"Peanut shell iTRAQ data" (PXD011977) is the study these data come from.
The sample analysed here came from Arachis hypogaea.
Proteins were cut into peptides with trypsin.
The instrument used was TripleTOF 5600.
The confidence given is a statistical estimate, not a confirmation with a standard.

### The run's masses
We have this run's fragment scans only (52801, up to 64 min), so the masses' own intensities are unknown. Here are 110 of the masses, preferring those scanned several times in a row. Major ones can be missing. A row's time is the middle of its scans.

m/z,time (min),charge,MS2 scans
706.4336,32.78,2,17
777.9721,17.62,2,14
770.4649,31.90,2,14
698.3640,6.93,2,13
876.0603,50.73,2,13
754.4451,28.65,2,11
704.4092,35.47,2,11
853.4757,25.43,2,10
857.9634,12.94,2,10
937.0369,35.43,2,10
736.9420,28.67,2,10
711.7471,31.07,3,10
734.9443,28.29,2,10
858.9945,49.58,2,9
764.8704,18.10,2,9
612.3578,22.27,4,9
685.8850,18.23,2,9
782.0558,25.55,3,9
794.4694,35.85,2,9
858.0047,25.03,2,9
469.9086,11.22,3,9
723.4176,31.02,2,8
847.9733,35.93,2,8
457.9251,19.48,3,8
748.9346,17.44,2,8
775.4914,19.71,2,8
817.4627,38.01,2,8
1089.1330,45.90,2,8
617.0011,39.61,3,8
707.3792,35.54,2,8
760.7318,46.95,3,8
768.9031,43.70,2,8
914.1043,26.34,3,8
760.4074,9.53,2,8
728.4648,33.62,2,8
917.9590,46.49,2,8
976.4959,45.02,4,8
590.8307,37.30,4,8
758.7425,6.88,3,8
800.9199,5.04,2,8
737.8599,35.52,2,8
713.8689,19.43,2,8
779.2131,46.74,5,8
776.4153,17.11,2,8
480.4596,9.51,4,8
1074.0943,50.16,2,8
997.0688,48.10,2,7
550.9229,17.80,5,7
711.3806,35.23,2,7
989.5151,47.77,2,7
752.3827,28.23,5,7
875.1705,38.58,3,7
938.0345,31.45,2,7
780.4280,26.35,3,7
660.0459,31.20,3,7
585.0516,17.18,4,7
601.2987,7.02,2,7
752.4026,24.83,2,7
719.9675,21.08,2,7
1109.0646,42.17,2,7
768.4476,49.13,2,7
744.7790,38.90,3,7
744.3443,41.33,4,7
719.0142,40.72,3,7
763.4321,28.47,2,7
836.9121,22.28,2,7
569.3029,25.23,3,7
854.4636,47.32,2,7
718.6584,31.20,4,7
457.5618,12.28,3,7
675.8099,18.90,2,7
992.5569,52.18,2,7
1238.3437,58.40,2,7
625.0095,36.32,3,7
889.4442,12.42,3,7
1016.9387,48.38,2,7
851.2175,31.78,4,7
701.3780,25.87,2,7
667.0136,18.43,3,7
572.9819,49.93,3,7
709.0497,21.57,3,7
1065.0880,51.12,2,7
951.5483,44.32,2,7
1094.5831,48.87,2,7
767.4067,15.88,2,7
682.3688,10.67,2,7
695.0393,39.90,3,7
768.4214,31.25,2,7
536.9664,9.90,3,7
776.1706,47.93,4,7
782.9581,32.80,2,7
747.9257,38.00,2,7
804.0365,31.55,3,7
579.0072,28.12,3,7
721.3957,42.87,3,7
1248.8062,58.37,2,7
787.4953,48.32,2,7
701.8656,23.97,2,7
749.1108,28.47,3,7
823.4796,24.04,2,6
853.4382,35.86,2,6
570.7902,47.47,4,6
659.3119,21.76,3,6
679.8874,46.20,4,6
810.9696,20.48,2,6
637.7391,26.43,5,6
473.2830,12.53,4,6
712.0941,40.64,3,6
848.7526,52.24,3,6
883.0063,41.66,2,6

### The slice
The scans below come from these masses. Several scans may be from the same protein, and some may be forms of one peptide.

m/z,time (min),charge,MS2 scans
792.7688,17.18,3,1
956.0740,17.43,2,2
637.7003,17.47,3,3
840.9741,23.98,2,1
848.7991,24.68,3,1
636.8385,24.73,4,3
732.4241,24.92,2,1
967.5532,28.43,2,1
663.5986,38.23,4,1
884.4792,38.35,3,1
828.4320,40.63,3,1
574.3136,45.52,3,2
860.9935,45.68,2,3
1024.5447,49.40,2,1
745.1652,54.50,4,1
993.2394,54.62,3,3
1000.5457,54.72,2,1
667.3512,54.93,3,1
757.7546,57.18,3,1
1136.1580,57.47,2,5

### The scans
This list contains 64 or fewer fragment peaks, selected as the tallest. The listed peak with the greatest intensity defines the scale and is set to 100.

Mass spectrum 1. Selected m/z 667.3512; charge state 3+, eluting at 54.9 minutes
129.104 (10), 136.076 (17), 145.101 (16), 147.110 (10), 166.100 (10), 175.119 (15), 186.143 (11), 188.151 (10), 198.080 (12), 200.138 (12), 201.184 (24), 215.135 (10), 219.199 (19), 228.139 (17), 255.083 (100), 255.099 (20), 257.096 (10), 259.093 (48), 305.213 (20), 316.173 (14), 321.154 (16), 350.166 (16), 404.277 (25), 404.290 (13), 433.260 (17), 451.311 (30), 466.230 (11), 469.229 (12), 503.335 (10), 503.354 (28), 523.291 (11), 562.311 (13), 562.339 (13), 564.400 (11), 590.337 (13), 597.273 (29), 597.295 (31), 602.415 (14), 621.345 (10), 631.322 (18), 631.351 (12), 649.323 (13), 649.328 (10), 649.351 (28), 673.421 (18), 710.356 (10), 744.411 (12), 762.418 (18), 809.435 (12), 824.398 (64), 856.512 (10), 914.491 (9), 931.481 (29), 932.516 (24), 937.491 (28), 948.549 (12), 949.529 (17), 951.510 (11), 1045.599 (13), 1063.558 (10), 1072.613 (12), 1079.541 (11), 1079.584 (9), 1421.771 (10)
Possible sequences:
1) [iTRAQ8plex]-QESLTSLINLMGAYR (prob. 99%)
Protein: Aminopeptidase (Ahy_A08g038721, A0A445BU74)
Fragment assignments:
  136.08 imm. Y
  175.12 y1
  321.15 y2-NH3
  433.26 b1
  466.23 y4
  562.31 b2
  597.27 y5
  621.35 a3
  631.32 b3-H2O
  649.35 b3
  710.36 y6
  744.41 b4-H2O
  762.42 b4
  824.40 y7
  932.52 b6-H2O
  937.49 y8
  1045.60 b7-H2O
  1421.77 y13-NH3

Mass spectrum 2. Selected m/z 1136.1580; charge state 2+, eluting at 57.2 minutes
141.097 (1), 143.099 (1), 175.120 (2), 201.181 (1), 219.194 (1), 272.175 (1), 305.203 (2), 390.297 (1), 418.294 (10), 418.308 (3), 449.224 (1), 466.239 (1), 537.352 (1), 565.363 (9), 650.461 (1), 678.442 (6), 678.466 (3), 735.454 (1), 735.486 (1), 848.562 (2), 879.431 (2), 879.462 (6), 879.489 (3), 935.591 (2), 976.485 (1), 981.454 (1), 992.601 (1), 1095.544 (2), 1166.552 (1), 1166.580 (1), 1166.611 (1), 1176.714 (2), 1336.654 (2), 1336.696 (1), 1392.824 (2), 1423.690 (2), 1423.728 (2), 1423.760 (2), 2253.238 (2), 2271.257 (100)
Possible sequences:
1) [iTRAQ8plex]-LFIGLSGLATDAQTLYQR (prob. 99%)
Protein: Proteasome subunit beta (Ahy_A05g022541, A0A445D0T6)
Fragment assignments:
  175.12 y1
  390.30 a1
  418.29 b1
  466.24 y3
  565.36 b2
  650.46 a3
  678.44 b3
  848.56 b5
  879.46 y7
  935.59 b6
  976.49 y8-H2O
  992.60 b7
  1095.54 y9
  1166.58 y10
  1176.71 b9
  1336.70 y12
  1392.82 b11
  1423.73 y13
  2271.26 parent

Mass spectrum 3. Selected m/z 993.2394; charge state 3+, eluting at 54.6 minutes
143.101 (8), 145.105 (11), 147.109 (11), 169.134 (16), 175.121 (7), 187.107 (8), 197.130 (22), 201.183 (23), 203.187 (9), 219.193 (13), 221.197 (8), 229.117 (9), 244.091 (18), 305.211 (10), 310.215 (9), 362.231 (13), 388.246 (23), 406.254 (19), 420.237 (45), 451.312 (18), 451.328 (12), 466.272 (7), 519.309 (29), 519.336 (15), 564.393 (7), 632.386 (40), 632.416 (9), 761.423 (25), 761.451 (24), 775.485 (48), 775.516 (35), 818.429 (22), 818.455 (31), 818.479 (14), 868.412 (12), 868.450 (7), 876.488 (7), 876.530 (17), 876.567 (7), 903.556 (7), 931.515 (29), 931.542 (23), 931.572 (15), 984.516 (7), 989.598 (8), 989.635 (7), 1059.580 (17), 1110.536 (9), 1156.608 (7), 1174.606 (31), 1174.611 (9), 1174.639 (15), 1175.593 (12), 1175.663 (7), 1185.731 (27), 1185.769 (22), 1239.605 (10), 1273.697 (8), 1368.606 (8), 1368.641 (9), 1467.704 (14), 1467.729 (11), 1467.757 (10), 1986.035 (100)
Possible sequences:
1) [iTRAQ8plex]-DVLEGIQDVEGVSFPVLTPNLK[iTRAQ8plex] (prob. 99%)
Protein: hydroxymethylglutaryl-CoA lyase (Ahy_A04g017695, A0A445DBS4)
Fragment assignments:
  305.21 cleaved tag
  388.25 y4(2+)
  420.24 b1
  451.31 y1
  519.31 b2
  564.39 y2
  632.39 b3
  761.42 b4
  775.49 y4
  818.46 b5
  876.53 y5
  931.54 b6
  989.64 y6
  1059.58 b7
  1156.61 b8-H2O
  1174.64 b8
  1185.77 y8
  1273.70 b9

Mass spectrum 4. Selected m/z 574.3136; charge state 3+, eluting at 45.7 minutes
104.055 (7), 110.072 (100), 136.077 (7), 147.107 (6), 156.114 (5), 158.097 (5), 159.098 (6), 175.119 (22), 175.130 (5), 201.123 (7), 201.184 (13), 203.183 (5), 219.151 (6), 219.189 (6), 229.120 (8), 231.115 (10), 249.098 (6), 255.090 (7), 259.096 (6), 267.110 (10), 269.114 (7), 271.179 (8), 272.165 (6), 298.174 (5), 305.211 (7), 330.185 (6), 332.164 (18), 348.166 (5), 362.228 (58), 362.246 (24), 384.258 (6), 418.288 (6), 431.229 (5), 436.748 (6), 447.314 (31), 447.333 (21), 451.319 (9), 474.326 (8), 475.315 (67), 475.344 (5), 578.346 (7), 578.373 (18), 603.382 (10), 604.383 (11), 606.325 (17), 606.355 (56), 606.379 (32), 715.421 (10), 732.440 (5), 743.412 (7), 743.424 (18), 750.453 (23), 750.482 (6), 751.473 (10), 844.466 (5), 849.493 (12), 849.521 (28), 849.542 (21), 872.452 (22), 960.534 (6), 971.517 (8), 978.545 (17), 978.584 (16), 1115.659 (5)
Possible sequences:
1) [iTRAQ8plex]-GLMHEVFTTILR (prob. 99%)
Protein: FACT complex subunit SSRP1 (Ahy_B10g105445, A0A444X808)
Fragment assignments:
  104.06 imm. M
  110.07 imm. H
  175.12 y1
  271.18 y2-NH3
  305.21 cleaved tag
  362.23 b1
  384.26 y3-NH3
  447.31 a2
  475.32 b2
  578.37 a3
  603.38 y5
  606.36 b3
  715.42 a4
  732.44 y6-H2O
  743.41 b4
  750.45 y6
  849.52 y7
  872.45 b5
  960.53 y8-H2O
  971.52 b6
  978.55 y8

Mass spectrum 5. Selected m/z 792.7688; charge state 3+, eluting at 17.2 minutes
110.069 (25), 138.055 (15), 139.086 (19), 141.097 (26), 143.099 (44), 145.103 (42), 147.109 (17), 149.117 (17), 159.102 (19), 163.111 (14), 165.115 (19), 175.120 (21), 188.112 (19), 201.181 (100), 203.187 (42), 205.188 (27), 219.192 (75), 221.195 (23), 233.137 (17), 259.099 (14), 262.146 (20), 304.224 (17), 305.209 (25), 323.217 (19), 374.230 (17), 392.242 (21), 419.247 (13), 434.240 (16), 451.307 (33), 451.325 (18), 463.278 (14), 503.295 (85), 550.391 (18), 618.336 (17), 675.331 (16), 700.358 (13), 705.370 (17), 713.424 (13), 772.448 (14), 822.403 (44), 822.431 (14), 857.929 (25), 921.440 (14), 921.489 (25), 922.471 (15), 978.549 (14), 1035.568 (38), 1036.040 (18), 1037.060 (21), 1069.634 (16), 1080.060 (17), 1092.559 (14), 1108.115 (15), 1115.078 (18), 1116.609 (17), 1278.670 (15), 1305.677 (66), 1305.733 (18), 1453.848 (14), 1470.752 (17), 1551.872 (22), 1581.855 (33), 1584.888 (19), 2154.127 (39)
Possible sequences:
1) [iTRAQ8plex]-SASSK[iTRAQ8plex]PSSIVFGDAAVSR isolated at M+2 (prob. 99%)
Protein: Peptidase A1 domain-containing protein (Ahy_B06g081477, A0A444YLF2)
Fragment assignments:
  175.12 y1
  262.15 y2
  305.21 cleaved tag
  392.24 b1
  463.28 b2
  503.30 y5
  675.33 y7
  822.40 y8
  921.49 y9
  1069.63 b5
  1305.68 y13
  1453.85 b9

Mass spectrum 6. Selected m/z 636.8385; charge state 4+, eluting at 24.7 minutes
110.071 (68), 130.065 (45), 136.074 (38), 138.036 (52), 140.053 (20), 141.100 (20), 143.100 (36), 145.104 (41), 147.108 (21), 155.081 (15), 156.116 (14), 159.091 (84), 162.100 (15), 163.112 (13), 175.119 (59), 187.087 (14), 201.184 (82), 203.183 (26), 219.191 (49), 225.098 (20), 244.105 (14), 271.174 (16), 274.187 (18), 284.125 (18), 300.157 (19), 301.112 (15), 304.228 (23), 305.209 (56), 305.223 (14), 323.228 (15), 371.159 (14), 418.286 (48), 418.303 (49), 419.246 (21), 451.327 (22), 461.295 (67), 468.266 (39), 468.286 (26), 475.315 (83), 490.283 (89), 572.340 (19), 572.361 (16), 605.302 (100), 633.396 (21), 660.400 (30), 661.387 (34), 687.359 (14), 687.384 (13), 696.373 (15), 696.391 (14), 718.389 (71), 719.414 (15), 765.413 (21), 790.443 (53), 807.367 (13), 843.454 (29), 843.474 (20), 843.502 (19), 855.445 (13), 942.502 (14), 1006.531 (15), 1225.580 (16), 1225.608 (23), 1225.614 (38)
Possible sequences:
1) [iTRAQ8plex]-LGWEPK[iTRAQ8plex]PGESHLDAMLR (prob. 99%)
Protein: Aminopeptidase (Ahy_A08g038721, A0A445BU74)
Fragment assignments:
  110.07 imm. H
  155.08 internal-PG
  159.09 imm. W
  175.12 y1
  225.10 internal-SH
  271.17 y2-NH3
  284.13 internal-PGE
  300.16 internal-LDA
  371.16 internal-PGES
  418.30 b1
  419.25 y3
  475.32 b2
  490.28 y4
  605.30 y5
  633.40 a3
  660.40 b6(2+)
  661.39 b3
  718.39 y6
  790.44 b4
  855.45 y7
  942.50 y14(2+)
  1225.61 y11

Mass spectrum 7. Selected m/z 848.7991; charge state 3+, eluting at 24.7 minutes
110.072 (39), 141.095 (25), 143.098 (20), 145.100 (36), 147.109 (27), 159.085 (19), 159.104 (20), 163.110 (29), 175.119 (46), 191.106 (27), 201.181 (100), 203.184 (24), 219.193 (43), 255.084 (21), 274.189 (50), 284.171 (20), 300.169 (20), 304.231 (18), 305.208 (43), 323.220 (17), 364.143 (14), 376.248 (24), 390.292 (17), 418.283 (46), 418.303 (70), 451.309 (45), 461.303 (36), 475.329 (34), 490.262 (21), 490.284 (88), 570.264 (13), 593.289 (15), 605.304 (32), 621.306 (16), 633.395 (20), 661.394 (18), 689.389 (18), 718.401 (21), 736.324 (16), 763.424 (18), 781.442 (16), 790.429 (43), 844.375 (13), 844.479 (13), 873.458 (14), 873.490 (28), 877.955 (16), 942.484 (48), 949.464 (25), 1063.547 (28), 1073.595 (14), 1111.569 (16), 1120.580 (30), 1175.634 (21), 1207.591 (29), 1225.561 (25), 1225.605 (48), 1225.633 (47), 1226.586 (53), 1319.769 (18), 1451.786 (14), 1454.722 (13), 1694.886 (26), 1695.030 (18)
The same neutral mass as scan 6, at another charge and at about the same time. Recurring here: scan 6's b1, b3, b4, y1, y4, y5, y6 and y11.
Possible sequences:
1) [iTRAQ8plex]-LGWEPK[iTRAQ8plex]PGESHLDAMLR (prob. 99%)
Protein: Aminopeptidase (Ahy_A08g038721, A0A445BU74)
Fragment assignments:
  110.07 imm. H
  175.12 y1
  418.30 b1
  490.28 y4
  605.30 y5
  633.40 a3
  661.39 b3
  718.40 y6
  790.43 b4
  942.48 y8
  1120.58 b15-NH3(2+)
  1207.59 y11-H2O
  1225.61 y11
  1319.77 b6

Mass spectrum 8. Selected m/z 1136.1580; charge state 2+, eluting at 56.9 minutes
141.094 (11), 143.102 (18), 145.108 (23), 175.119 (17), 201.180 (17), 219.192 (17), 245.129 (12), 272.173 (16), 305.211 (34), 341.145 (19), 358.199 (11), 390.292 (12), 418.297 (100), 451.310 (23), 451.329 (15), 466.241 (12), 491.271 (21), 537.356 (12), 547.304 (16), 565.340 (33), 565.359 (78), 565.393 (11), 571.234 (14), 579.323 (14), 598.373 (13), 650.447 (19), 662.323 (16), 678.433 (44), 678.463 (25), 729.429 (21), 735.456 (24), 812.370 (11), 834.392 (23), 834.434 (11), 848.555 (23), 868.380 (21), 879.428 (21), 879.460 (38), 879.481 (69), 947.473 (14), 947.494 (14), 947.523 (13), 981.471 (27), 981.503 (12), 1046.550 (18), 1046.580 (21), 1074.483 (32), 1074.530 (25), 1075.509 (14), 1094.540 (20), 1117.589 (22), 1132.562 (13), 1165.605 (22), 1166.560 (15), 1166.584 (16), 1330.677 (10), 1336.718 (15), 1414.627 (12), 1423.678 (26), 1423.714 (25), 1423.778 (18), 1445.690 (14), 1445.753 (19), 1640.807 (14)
The same precursor as scan 2 and at about the same time. Recurring here: scan 2's b1, b2, b5, y1, y3, y7, y10 and y13.
Possible sequences:
1) [iTRAQ8plex]-LFIGLSGLATDAQTLYQR (prob. 99%)
Protein: Proteasome subunit beta (Ahy_A05g022541, A0A445D0T6)
Fragment assignments:
  175.12 y1
  305.21 cleaved tag
  418.30 b1
  466.24 y3
  565.36 b2
  579.32 y4
  650.45 a3
  735.46 b4
  848.56 b5
  879.46 y7
  1166.58 y10
  1423.71 y13

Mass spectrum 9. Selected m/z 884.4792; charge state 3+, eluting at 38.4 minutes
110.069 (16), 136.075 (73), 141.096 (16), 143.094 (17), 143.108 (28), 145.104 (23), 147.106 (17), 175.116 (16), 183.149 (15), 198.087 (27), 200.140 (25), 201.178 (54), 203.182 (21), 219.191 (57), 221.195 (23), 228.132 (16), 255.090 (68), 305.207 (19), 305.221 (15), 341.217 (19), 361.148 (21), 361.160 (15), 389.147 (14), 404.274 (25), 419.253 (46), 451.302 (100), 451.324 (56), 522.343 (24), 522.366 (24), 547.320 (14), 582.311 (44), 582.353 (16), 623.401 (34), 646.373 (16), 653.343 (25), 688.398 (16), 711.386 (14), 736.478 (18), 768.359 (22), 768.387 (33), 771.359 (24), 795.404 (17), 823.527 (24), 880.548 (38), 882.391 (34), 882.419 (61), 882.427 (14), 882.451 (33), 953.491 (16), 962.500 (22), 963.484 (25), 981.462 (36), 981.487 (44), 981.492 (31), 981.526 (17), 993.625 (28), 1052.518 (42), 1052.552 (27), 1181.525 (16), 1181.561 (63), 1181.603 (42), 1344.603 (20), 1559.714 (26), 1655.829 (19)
Possible sequences:
1) [iTRAQ8plex]-NYADNVAEYNTVLGSLTAK[iTRAQ8plex] (prob. 99%)
Protein: Uncharacterized protein (Ahy_A10g047235, A0A445B242)
Fragment assignments:
  136.08 imm. Y
  419.25 b1
  451.32 y1
  582.31 b2
  623.40 y3
  736.48 y4
  768.39 b4
  823.53 y5
  880.55 y6
  882.43 b5
  953.49 a6
  963.48 b6-H2O
  981.49 b6
  993.63 y7
  1052.52 b7
  1181.56 b8
  1559.71 b11

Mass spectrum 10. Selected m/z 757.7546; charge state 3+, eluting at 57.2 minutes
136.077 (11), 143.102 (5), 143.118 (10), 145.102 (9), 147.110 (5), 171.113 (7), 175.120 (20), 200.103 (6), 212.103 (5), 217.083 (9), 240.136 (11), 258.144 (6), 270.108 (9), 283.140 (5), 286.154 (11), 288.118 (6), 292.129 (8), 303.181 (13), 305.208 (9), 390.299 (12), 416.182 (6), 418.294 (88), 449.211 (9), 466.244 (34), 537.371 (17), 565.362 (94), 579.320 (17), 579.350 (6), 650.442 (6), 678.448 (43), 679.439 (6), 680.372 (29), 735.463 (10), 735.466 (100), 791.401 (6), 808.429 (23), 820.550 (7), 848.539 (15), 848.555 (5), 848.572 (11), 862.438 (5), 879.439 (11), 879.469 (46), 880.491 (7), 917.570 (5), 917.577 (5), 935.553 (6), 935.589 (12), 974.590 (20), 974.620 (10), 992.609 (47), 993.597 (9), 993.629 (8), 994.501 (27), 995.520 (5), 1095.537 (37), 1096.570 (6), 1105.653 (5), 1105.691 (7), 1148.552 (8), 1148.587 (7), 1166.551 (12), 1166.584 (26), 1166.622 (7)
The same neutral mass as scan 2, in a different charge state and at about the same time. Recurring here: that scan's b5, b6, b7, y1, y3, y7, y9 and y10.
Possible sequences:
1) [iTRAQ8plex]-LFIGLSGLATDAQTLYQR (prob. 99%)
Protein: Proteasome subunit beta (Ahy_A05g022541, A0A445D0T6)
Fragment assignments:
  136.08 imm. Y
  143.12 internal-IG-CO
  171.11 internal-IG
  175.12 y1
  200.10 internal-AQ
  217.08 internal-TD
  240.14 internal-GLS-H2O
  258.14 internal-GLS
  270.11 internal-ATD-H2O
  286.15 y2-NH3
  288.12 internal-ATD
  292.13 internal-YQ
  303.18 y2
  390.30 a1
  418.29 b1
  449.21 y3-NH3
  466.24 y3
  537.37 a2
  565.36 b2
  579.32 y4
  650.44 a3
  678.45 b3
  680.37 y5
  735.47 b4
  791.40 y6-NH3
  808.43 y6
  848.56 b5
  862.44 y7-NH3
  879.47 y7
  917.58 b6-H2O
  935.59 b6
  974.59 b7-H2O
  992.61 b7
  994.50 y8
  1095.54 y9
  1105.69 b8
  1148.59 y10-H2O
  1166.58 y10

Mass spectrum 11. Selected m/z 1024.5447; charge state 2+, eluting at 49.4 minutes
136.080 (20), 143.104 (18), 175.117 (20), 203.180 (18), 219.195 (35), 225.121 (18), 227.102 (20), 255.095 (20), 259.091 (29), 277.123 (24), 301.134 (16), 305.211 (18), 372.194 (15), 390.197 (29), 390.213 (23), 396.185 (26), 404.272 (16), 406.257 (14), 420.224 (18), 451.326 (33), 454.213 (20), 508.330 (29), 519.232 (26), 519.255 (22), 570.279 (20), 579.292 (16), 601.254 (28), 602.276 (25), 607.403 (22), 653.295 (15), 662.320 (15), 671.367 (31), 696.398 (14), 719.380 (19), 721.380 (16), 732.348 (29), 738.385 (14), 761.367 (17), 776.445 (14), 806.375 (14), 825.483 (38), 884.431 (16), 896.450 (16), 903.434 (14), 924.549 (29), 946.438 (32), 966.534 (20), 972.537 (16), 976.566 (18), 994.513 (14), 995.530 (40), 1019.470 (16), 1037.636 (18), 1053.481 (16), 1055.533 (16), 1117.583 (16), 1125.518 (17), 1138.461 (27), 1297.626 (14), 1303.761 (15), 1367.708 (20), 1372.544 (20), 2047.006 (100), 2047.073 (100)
Possible sequences:
1) [Acetyl]-SIFEYNGSALVAM[Oxidation]VGK[iTRAQ8plex] (prob. 99%)
Protein: Proteasome subunit beta (Ahy_A05g022541, A0A445D0T6)
Fragment assignments:
  225.12 b2-H2O
  305.21 cleaved tag
  372.19 b3-H2O
  390.20 b3
  451.33 y1
  508.33 y2
  519.26 b4
  607.40 y3
  825.48 y5
  924.55 y6
  1037.64 y7

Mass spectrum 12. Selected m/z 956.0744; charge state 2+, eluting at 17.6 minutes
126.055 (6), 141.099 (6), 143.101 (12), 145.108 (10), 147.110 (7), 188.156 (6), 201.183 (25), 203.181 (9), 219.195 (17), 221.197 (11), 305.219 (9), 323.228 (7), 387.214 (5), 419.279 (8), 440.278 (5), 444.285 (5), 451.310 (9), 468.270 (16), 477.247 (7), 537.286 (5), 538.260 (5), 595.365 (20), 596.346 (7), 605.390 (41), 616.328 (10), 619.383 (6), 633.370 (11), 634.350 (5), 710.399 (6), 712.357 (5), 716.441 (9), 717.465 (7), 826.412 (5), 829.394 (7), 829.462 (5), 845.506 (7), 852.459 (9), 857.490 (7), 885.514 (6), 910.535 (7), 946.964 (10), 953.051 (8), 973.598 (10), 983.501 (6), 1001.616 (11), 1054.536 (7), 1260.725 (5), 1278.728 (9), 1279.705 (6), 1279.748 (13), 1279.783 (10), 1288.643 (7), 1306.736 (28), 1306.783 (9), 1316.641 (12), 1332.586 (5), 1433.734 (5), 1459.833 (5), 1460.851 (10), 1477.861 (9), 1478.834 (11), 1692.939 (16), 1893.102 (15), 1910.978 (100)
Possible sequences:
1) [iTRAQ8plex]-RGDIVGVTGFPGK[iTRAQ8plex] (prob. 90%)
Protein: Lysine--tRNA ligase (Ahy_A01g001534, A0A445ENV4)
Fragment assignments:
  451.31 y1
  605.39 y3
  616.33 b3-NH3
  633.37 b3
  845.51 b5
  885.51 b6-NH3
  910.54 y6
  1001.62 b7
  1306.74 b10

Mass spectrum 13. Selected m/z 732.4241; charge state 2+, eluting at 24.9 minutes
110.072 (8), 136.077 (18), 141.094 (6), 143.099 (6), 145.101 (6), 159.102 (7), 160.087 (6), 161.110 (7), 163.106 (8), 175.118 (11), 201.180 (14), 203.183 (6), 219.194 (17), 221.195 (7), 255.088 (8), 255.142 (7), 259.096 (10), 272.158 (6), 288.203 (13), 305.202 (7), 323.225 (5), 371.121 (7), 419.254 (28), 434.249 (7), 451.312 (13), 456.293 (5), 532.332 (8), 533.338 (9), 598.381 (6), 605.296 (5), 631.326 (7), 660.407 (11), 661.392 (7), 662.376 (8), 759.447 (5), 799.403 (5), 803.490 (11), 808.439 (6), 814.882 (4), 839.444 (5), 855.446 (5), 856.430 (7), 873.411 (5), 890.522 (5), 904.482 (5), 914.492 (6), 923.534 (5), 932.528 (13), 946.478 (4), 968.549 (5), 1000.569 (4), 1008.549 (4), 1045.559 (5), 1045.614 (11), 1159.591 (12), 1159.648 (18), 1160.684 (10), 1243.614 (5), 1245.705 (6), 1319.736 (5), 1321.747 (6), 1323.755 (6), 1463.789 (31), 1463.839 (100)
Possible sequences:
1) [iTRAQ8plex]-NIEFVTIAPR (prob. 99%)
Protein: AAA+ ATPase domain-containing protein (Ahy_A03g012143, A0A445DSM1)
Fragment assignments:
  175.12 y1
  255.14 y2-NH3
  419.25 b1
  456.29 y4
  532.33 b2
  661.39 b3
  803.49 y7
  808.44 b4
  914.49 y8-H2O
  932.53 y8
  1008.55 b6
  1045.61 y9
  1463.84 parent

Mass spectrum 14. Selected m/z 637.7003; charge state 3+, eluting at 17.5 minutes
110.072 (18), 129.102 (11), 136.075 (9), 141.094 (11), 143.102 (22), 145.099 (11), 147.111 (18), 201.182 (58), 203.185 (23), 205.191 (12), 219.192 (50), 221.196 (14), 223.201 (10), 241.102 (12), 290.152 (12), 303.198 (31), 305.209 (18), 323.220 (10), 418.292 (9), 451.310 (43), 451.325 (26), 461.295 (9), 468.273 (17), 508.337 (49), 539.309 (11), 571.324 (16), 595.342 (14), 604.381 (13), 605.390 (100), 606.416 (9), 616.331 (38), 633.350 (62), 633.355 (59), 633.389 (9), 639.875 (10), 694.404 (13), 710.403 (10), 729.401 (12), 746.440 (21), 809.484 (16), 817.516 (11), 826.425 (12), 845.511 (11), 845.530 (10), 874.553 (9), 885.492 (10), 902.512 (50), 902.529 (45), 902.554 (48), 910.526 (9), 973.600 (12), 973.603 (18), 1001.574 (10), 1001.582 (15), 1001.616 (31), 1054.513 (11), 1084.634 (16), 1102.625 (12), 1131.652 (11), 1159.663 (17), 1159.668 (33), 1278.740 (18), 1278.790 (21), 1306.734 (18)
Same neutral mass as scan 12, in a different charge state and at about the same time. Recurring here: scan 12's b3, b5, b10, y3 and y6.
Possible sequences:
1) [iTRAQ8plex]-RGDIVGVTGFPGK[iTRAQ8plex] (prob. 99%)
Protein: Lysine--tRNA ligase (Ahy_A01g001534, A0A445ENV4)
Fragment assignments:
  303.20 y3(2+)
  305.21 cleaved tag
  508.34 y2
  571.32 b9-H2O(2+)
  605.39 y3
  616.33 b3-NH3
  633.36 b3
  746.44 b4
  809.48 y5
  817.52 a5
  845.51 b5
  885.49 b6-NH3
  902.53 b6
  910.53 y6
  1084.63 b8-H2O
  1159.67 b9
  1278.74 a10
  1306.73 b10

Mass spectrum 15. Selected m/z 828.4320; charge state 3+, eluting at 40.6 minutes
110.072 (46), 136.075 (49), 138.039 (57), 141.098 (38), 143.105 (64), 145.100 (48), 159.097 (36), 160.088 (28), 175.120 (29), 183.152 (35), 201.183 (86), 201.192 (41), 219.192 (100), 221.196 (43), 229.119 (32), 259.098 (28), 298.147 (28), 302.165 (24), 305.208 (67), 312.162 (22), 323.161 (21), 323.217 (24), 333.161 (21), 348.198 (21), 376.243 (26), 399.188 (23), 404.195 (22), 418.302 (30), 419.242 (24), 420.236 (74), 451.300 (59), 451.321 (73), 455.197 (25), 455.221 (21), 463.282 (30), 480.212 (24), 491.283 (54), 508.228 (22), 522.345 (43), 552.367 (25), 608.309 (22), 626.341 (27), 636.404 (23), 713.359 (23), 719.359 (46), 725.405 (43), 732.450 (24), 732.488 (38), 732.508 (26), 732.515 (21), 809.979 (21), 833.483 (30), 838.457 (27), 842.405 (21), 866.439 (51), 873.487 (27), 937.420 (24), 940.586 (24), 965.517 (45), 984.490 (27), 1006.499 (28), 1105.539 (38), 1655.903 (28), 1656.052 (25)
Possible sequences:
1) [iTRAQ8plex]-DLPNTTRVNGALM[Oxidation]EEAK[iTRAQ8plex] (prob. 60%)
2) another sequence or form (prob. 40%)
Protein: Aspartic peptidase DDI1-type domain-containing protein (Ahy_B04g072658, A0A444ZNM7), if the peptide is right
Fragment assignments:
  420.24 b1
  451.32 y1
  522.35 y2

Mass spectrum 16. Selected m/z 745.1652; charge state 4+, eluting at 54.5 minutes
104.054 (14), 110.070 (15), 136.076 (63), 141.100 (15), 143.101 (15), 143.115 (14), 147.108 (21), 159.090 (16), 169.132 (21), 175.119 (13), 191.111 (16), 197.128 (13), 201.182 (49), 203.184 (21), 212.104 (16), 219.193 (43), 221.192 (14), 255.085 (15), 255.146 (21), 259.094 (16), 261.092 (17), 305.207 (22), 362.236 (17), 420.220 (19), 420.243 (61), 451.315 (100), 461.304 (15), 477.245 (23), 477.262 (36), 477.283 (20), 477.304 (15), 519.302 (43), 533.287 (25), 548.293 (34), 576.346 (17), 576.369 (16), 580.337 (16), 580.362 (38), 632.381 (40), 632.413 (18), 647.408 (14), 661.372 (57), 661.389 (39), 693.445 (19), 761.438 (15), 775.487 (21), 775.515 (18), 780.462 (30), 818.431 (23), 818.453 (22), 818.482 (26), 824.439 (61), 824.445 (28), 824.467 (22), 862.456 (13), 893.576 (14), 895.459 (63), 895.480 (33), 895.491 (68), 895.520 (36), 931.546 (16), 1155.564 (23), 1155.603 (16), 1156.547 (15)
The same neutral mass as scan 3, in a different charge state and at about the same time. Recurring here: scan 3's b1, b2, b3, b4, b5, b6, y1 and y4.
Possible sequences:
1) [iTRAQ8plex]-DVLEGIQDVEGVSFPVLTPNLK[iTRAQ8plex] (prob. 90%)
Protein: hydroxymethylglutaryl-CoA lyase (Ahy_A04g017695, A0A445DBS4)
Fragment assignments:
  420.24 b1
  451.32 y1
  519.30 b2
  632.38 b3
  761.44 b4
  775.49 y4
  818.45 b5
  931.55 b6
Looks chimeric with: [iTRAQ8plex]-GDALYAMELALSLEK[iTRAQ8plex] (3+), giving b2 477.26, b3 548.29, y3 693.45, b5 824.44, b6 895.48, b8 1155.56

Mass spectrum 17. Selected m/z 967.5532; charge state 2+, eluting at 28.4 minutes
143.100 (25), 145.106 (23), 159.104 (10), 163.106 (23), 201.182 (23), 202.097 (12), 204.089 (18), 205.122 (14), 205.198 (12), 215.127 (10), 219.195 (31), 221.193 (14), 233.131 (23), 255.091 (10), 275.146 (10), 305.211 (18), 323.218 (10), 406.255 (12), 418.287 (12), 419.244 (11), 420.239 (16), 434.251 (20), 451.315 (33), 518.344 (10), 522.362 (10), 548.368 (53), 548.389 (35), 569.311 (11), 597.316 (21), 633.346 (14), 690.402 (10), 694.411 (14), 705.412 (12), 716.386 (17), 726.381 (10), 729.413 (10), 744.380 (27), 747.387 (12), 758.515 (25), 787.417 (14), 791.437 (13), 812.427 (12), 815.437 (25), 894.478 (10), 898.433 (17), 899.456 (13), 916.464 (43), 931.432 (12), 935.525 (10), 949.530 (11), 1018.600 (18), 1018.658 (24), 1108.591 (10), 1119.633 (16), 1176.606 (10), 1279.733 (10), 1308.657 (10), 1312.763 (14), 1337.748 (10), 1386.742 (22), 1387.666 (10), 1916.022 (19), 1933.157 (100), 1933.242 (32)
Possible sequences:
1) [iTRAQ8plex]-EYFATPYPLPK[iTRAQ8plex] (prob. 99%)
Protein: a variant or close relative of Aminopeptidase (Ahy_A08g038721, A0A445BU74)
Fragment assignments:
  305.21 cleaved tag
  406.26 a1
  434.25 b1
  451.32 y1
  548.37 y2
  597.32 b2
  716.39 a3
  726.38 b3-H2O
  744.38 b3
  758.52 y4
  815.44 b4
  916.46 b5
  1176.61 b7
  1386.74 b9

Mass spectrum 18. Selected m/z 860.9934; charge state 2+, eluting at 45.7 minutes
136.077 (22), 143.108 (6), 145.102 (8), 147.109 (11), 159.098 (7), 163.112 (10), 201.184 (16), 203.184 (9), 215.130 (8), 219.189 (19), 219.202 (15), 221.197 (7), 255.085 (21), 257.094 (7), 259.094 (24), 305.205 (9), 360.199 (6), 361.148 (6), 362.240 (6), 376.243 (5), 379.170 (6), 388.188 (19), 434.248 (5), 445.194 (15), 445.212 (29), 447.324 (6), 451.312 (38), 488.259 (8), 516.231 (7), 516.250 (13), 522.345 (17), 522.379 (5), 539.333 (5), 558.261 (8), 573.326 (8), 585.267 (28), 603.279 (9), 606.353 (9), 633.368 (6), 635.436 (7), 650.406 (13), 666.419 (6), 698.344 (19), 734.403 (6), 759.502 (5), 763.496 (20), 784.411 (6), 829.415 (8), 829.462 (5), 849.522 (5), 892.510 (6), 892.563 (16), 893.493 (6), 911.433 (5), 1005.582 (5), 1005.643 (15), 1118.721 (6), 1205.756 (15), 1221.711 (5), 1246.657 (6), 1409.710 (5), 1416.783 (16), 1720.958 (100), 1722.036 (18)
Possible sequences:
1) [iTRAQ8plex]-GLMHEVFTTILR (prob. 70%)
2) another sequence or form (prob. 30%)
Protein: FACT complex subunit SSRP1 (Ahy_B10g105445, A0A444X808), if the peptide is right
Fragment assignments:
  362.24 b1
  447.32 a2
  606.35 b3
  849.52 y7
  1246.66 y10

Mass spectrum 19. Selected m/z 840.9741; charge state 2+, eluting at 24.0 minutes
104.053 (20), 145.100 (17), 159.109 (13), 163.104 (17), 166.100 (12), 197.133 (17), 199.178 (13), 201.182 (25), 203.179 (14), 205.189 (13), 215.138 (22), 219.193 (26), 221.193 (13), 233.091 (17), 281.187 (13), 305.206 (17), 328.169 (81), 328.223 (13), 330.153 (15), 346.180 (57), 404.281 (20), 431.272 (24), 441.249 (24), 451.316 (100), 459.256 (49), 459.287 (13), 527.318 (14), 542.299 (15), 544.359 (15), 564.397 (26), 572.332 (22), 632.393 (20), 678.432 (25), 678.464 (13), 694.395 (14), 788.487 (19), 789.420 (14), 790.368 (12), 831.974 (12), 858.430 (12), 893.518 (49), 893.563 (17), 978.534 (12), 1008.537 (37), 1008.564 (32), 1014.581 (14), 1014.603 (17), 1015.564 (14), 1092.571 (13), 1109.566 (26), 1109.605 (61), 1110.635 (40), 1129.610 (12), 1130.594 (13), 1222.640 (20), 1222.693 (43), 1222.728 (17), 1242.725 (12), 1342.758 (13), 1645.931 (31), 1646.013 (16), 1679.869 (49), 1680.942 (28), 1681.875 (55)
Possible sequences:
1) LTMLLTDSQNIK[iTRAQ8plex] (prob. 99%)
Protein: Lysine--tRNA ligase (Ahy_A01g001534, A0A445ENV4)
Fragment assignments:
  104.05 imm. M
  215.14 b2
  328.17 b3-H2O
  328.22 internal-LLT
  346.18 b3
  441.25 b4-H2O
  451.32 y1
  459.26 b4
  564.40 y2
  678.43 y3
  788.49 y4-H2O
  831.97 parent-H2O(2+)
  893.52 y5
  1008.56 y6
  1092.57 y7-NH3
  1109.61 y7
  1222.69 y8
  1680.94 parent

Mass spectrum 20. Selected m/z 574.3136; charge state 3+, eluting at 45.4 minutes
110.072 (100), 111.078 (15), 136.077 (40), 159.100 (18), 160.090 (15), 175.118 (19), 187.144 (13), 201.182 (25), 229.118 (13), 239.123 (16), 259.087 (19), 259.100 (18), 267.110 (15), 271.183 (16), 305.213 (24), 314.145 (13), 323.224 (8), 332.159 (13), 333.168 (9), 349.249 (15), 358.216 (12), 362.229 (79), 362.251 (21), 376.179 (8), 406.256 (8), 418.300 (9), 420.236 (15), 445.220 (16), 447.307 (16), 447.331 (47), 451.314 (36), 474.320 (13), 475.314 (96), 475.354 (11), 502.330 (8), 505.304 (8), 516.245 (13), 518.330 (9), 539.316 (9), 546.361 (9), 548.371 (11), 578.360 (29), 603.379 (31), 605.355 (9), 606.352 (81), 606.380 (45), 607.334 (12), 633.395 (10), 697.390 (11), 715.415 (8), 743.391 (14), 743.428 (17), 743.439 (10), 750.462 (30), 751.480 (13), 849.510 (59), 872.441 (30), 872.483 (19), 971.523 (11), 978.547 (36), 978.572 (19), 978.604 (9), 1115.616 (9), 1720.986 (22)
Same precursor as scan 4 and at about the same time. Shared peaks include scan 4's b3, b4, b5, b6, y1, y5, y6 and y7.
Possible sequences:
1) [iTRAQ8plex]-GLMHEVFTTILR (prob. 99%)
Protein: FACT complex subunit SSRP1 (Ahy_B10g105445, A0A444X808)
Fragment assignments:
  110.07 imm. H
  175.12 y1
  229.12 internal-EV
  305.21 cleaved tag
  362.23 b1
  447.33 a2
  475.31 b2
  502.33 y4
  578.36 a3
  603.38 y5
  606.35 b3
  715.42 a4
  743.43 b4
  750.46 y6
  849.51 y7
  872.44 b5
  971.52 b6
  978.57 y8
  1115.62 y9

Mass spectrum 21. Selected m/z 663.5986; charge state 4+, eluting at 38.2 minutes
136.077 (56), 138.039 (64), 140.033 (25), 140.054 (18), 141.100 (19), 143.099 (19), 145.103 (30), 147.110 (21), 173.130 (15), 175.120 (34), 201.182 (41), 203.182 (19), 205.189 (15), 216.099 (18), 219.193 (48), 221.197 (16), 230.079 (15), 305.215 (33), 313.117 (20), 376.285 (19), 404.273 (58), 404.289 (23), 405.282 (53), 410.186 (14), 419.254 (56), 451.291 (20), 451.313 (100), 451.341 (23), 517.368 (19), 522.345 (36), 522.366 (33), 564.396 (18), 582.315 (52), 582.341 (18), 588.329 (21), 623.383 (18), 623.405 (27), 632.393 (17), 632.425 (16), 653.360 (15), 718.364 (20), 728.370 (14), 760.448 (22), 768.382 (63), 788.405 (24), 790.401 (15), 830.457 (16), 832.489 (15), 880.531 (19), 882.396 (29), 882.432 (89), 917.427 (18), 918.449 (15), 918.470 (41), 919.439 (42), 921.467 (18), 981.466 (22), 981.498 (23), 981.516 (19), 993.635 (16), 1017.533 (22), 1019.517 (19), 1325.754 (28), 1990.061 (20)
The same neutral mass as scan 9, in a different charge state and at about the same time. Shared peaks include scan 9's b2, b4, b5, b6, y1, y3, y6 and y7.
Possible sequences:
1) [iTRAQ8plex]-NYADNVAEYNTVLGSLTAK[iTRAQ8plex] (prob. 99%)
Protein: Uncharacterized protein (Ahy_A10g047235, A0A445B242)
Fragment assignments:
  136.08 imm. Y
  305.22 cleaved tag
  419.25 b1
  451.31 y1
  522.35 y2
  582.32 b2
  623.41 y3
  653.36 b3
  768.38 b4
  880.53 y6
  882.43 b5
  981.50 b6
  993.64 y7

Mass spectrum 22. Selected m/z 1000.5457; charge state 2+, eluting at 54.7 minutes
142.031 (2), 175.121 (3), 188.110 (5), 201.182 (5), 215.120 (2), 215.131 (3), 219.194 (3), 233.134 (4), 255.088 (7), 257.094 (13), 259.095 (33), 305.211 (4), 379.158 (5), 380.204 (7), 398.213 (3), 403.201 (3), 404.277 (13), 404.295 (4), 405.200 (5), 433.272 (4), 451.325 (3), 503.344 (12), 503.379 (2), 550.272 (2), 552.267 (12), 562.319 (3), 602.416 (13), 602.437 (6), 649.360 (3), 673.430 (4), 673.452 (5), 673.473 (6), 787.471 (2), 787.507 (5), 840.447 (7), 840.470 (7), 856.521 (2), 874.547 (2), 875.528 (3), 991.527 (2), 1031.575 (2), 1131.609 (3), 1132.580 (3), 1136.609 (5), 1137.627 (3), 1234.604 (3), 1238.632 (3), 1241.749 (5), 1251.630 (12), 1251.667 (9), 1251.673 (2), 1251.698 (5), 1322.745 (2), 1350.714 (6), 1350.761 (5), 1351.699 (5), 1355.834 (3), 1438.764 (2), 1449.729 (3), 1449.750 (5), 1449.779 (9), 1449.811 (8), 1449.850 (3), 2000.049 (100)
The same neutral mass as scan 1, at another charge and at about the same time. Recurring here: that scan's b1, b2, b3 and y1.
Possible sequences:
1) [iTRAQ8plex]-QESLTSLINLMGAYR (prob. 90%)
Protein: Aminopeptidase (Ahy_A08g038721, A0A445BU74)
Fragment assignments:
  175.12 y1
  433.27 b1
  562.32 b2
  649.36 b3
  991.53 parent-H2O(2+)
  1137.63 y10
  1238.63 y11
  1438.76 y13

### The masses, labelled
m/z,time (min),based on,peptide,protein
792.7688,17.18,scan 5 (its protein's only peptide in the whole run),[iTRAQ8plex]-SASSK[iTRAQ8plex]PSSIVFGDAAVSR isolated at M+2,Peptidase A1 domain-containing protein (A0A444YLF2) (rests on one peptide)
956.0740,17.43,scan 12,[iTRAQ8plex]-RGDIVGVTGFPGK[iTRAQ8plex],Lysine--tRNA ligase (A0A445ENV4)
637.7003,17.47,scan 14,[iTRAQ8plex]-RGDIVGVTGFPGK[iTRAQ8plex],Lysine--tRNA ligase (A0A445ENV4)
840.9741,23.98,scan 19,LTMLLTDSQNIK[iTRAQ8plex],Lysine--tRNA ligase (A0A445ENV4)
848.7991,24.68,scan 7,[iTRAQ8plex]-LGWEPK[iTRAQ8plex]PGESHLDAMLR,Aminopeptidase (A0A445BU74)
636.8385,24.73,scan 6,[iTRAQ8plex]-LGWEPK[iTRAQ8plex]PGESHLDAMLR,Aminopeptidase (A0A445BU74)
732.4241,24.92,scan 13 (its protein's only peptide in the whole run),[iTRAQ8plex]-NIEFVTIAPR,AAA+ ATPase domain-containing protein (A0A445DSM1) (rests on one peptide)
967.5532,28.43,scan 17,[iTRAQ8plex]-EYFATPYPLPK[iTRAQ8plex],a variant or close relative of Aminopeptidase (A0A445BU74)
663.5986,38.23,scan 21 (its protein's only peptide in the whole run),[iTRAQ8plex]-NYADNVAEYNTVLGSLTAK[iTRAQ8plex],Uncharacterized protein (A0A445B242) (rests on one peptide)
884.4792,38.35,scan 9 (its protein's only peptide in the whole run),[iTRAQ8plex]-NYADNVAEYNTVLGSLTAK[iTRAQ8plex],Uncharacterized protein (A0A445B242) (rests on one peptide)
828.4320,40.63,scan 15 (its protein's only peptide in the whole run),[iTRAQ8plex]-DLPNTTRVNGALM[Oxidation]EEAK[iTRAQ8plex] (uncertain),"Aspartic peptidase DDI1-type domain-containing protein (A0A444ZNM7), if the peptide is right (rests on one peptide)"
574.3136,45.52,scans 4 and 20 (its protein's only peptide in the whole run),[iTRAQ8plex]-GLMHEVFTTILR,FACT complex subunit SSRP1 (A0A444X808) (rests on one peptide)
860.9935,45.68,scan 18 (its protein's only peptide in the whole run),[iTRAQ8plex]-GLMHEVFTTILR (uncertain),"FACT complex subunit SSRP1 (A0A444X808), if the peptide is right (rests on one peptide)"
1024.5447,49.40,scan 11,[Acetyl]-SIFEYNGSALVAM[Oxidation]VGK[iTRAQ8plex],Proteasome subunit beta (A0A445D0T6)
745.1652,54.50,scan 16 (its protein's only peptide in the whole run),[iTRAQ8plex]-DVLEGIQDVEGVSFPVLTPNLK[iTRAQ8plex],hydroxymethylglutaryl-CoA lyase (A0A445DBS4) (rests on one peptide)
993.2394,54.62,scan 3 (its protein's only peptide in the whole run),[iTRAQ8plex]-DVLEGIQDVEGVSFPVLTPNLK[iTRAQ8plex],hydroxymethylglutaryl-CoA lyase (A0A445DBS4) (rests on one peptide)
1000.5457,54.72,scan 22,[iTRAQ8plex]-QESLTSLINLMGAYR,Aminopeptidase (A0A445BU74)
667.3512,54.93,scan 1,[iTRAQ8plex]-QESLTSLINLMGAYR,Aminopeptidase (A0A445BU74)
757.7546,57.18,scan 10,[iTRAQ8plex]-LFIGLSGLATDAQTLYQR,Proteasome subunit beta (A0A445D0T6)
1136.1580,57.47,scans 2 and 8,[iTRAQ8plex]-LFIGLSGLATDAQTLYQR,Proteasome subunit beta (A0A445D0T6)

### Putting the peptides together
- Scans 1, 6, 7, 17 and 22: 3 peptides of Aminopeptidase (Ahy_A08g038721, A0A445BU74) or of its close relatives.
- Scans 2, 8, 10 and 11: 2 peptides of Proteasome subunit beta (Ahy_A05g022541, A0A445D0T6). These scans cover residues 2-17 and 49-66 of its 204 residues.
- Scans 12, 14 and 19: 2 peptides of Lysine--tRNA ligase (Ahy_A01g001534, A0A445ENV4). These scans cover residues 209-221 and 609-620 of its 632 residues.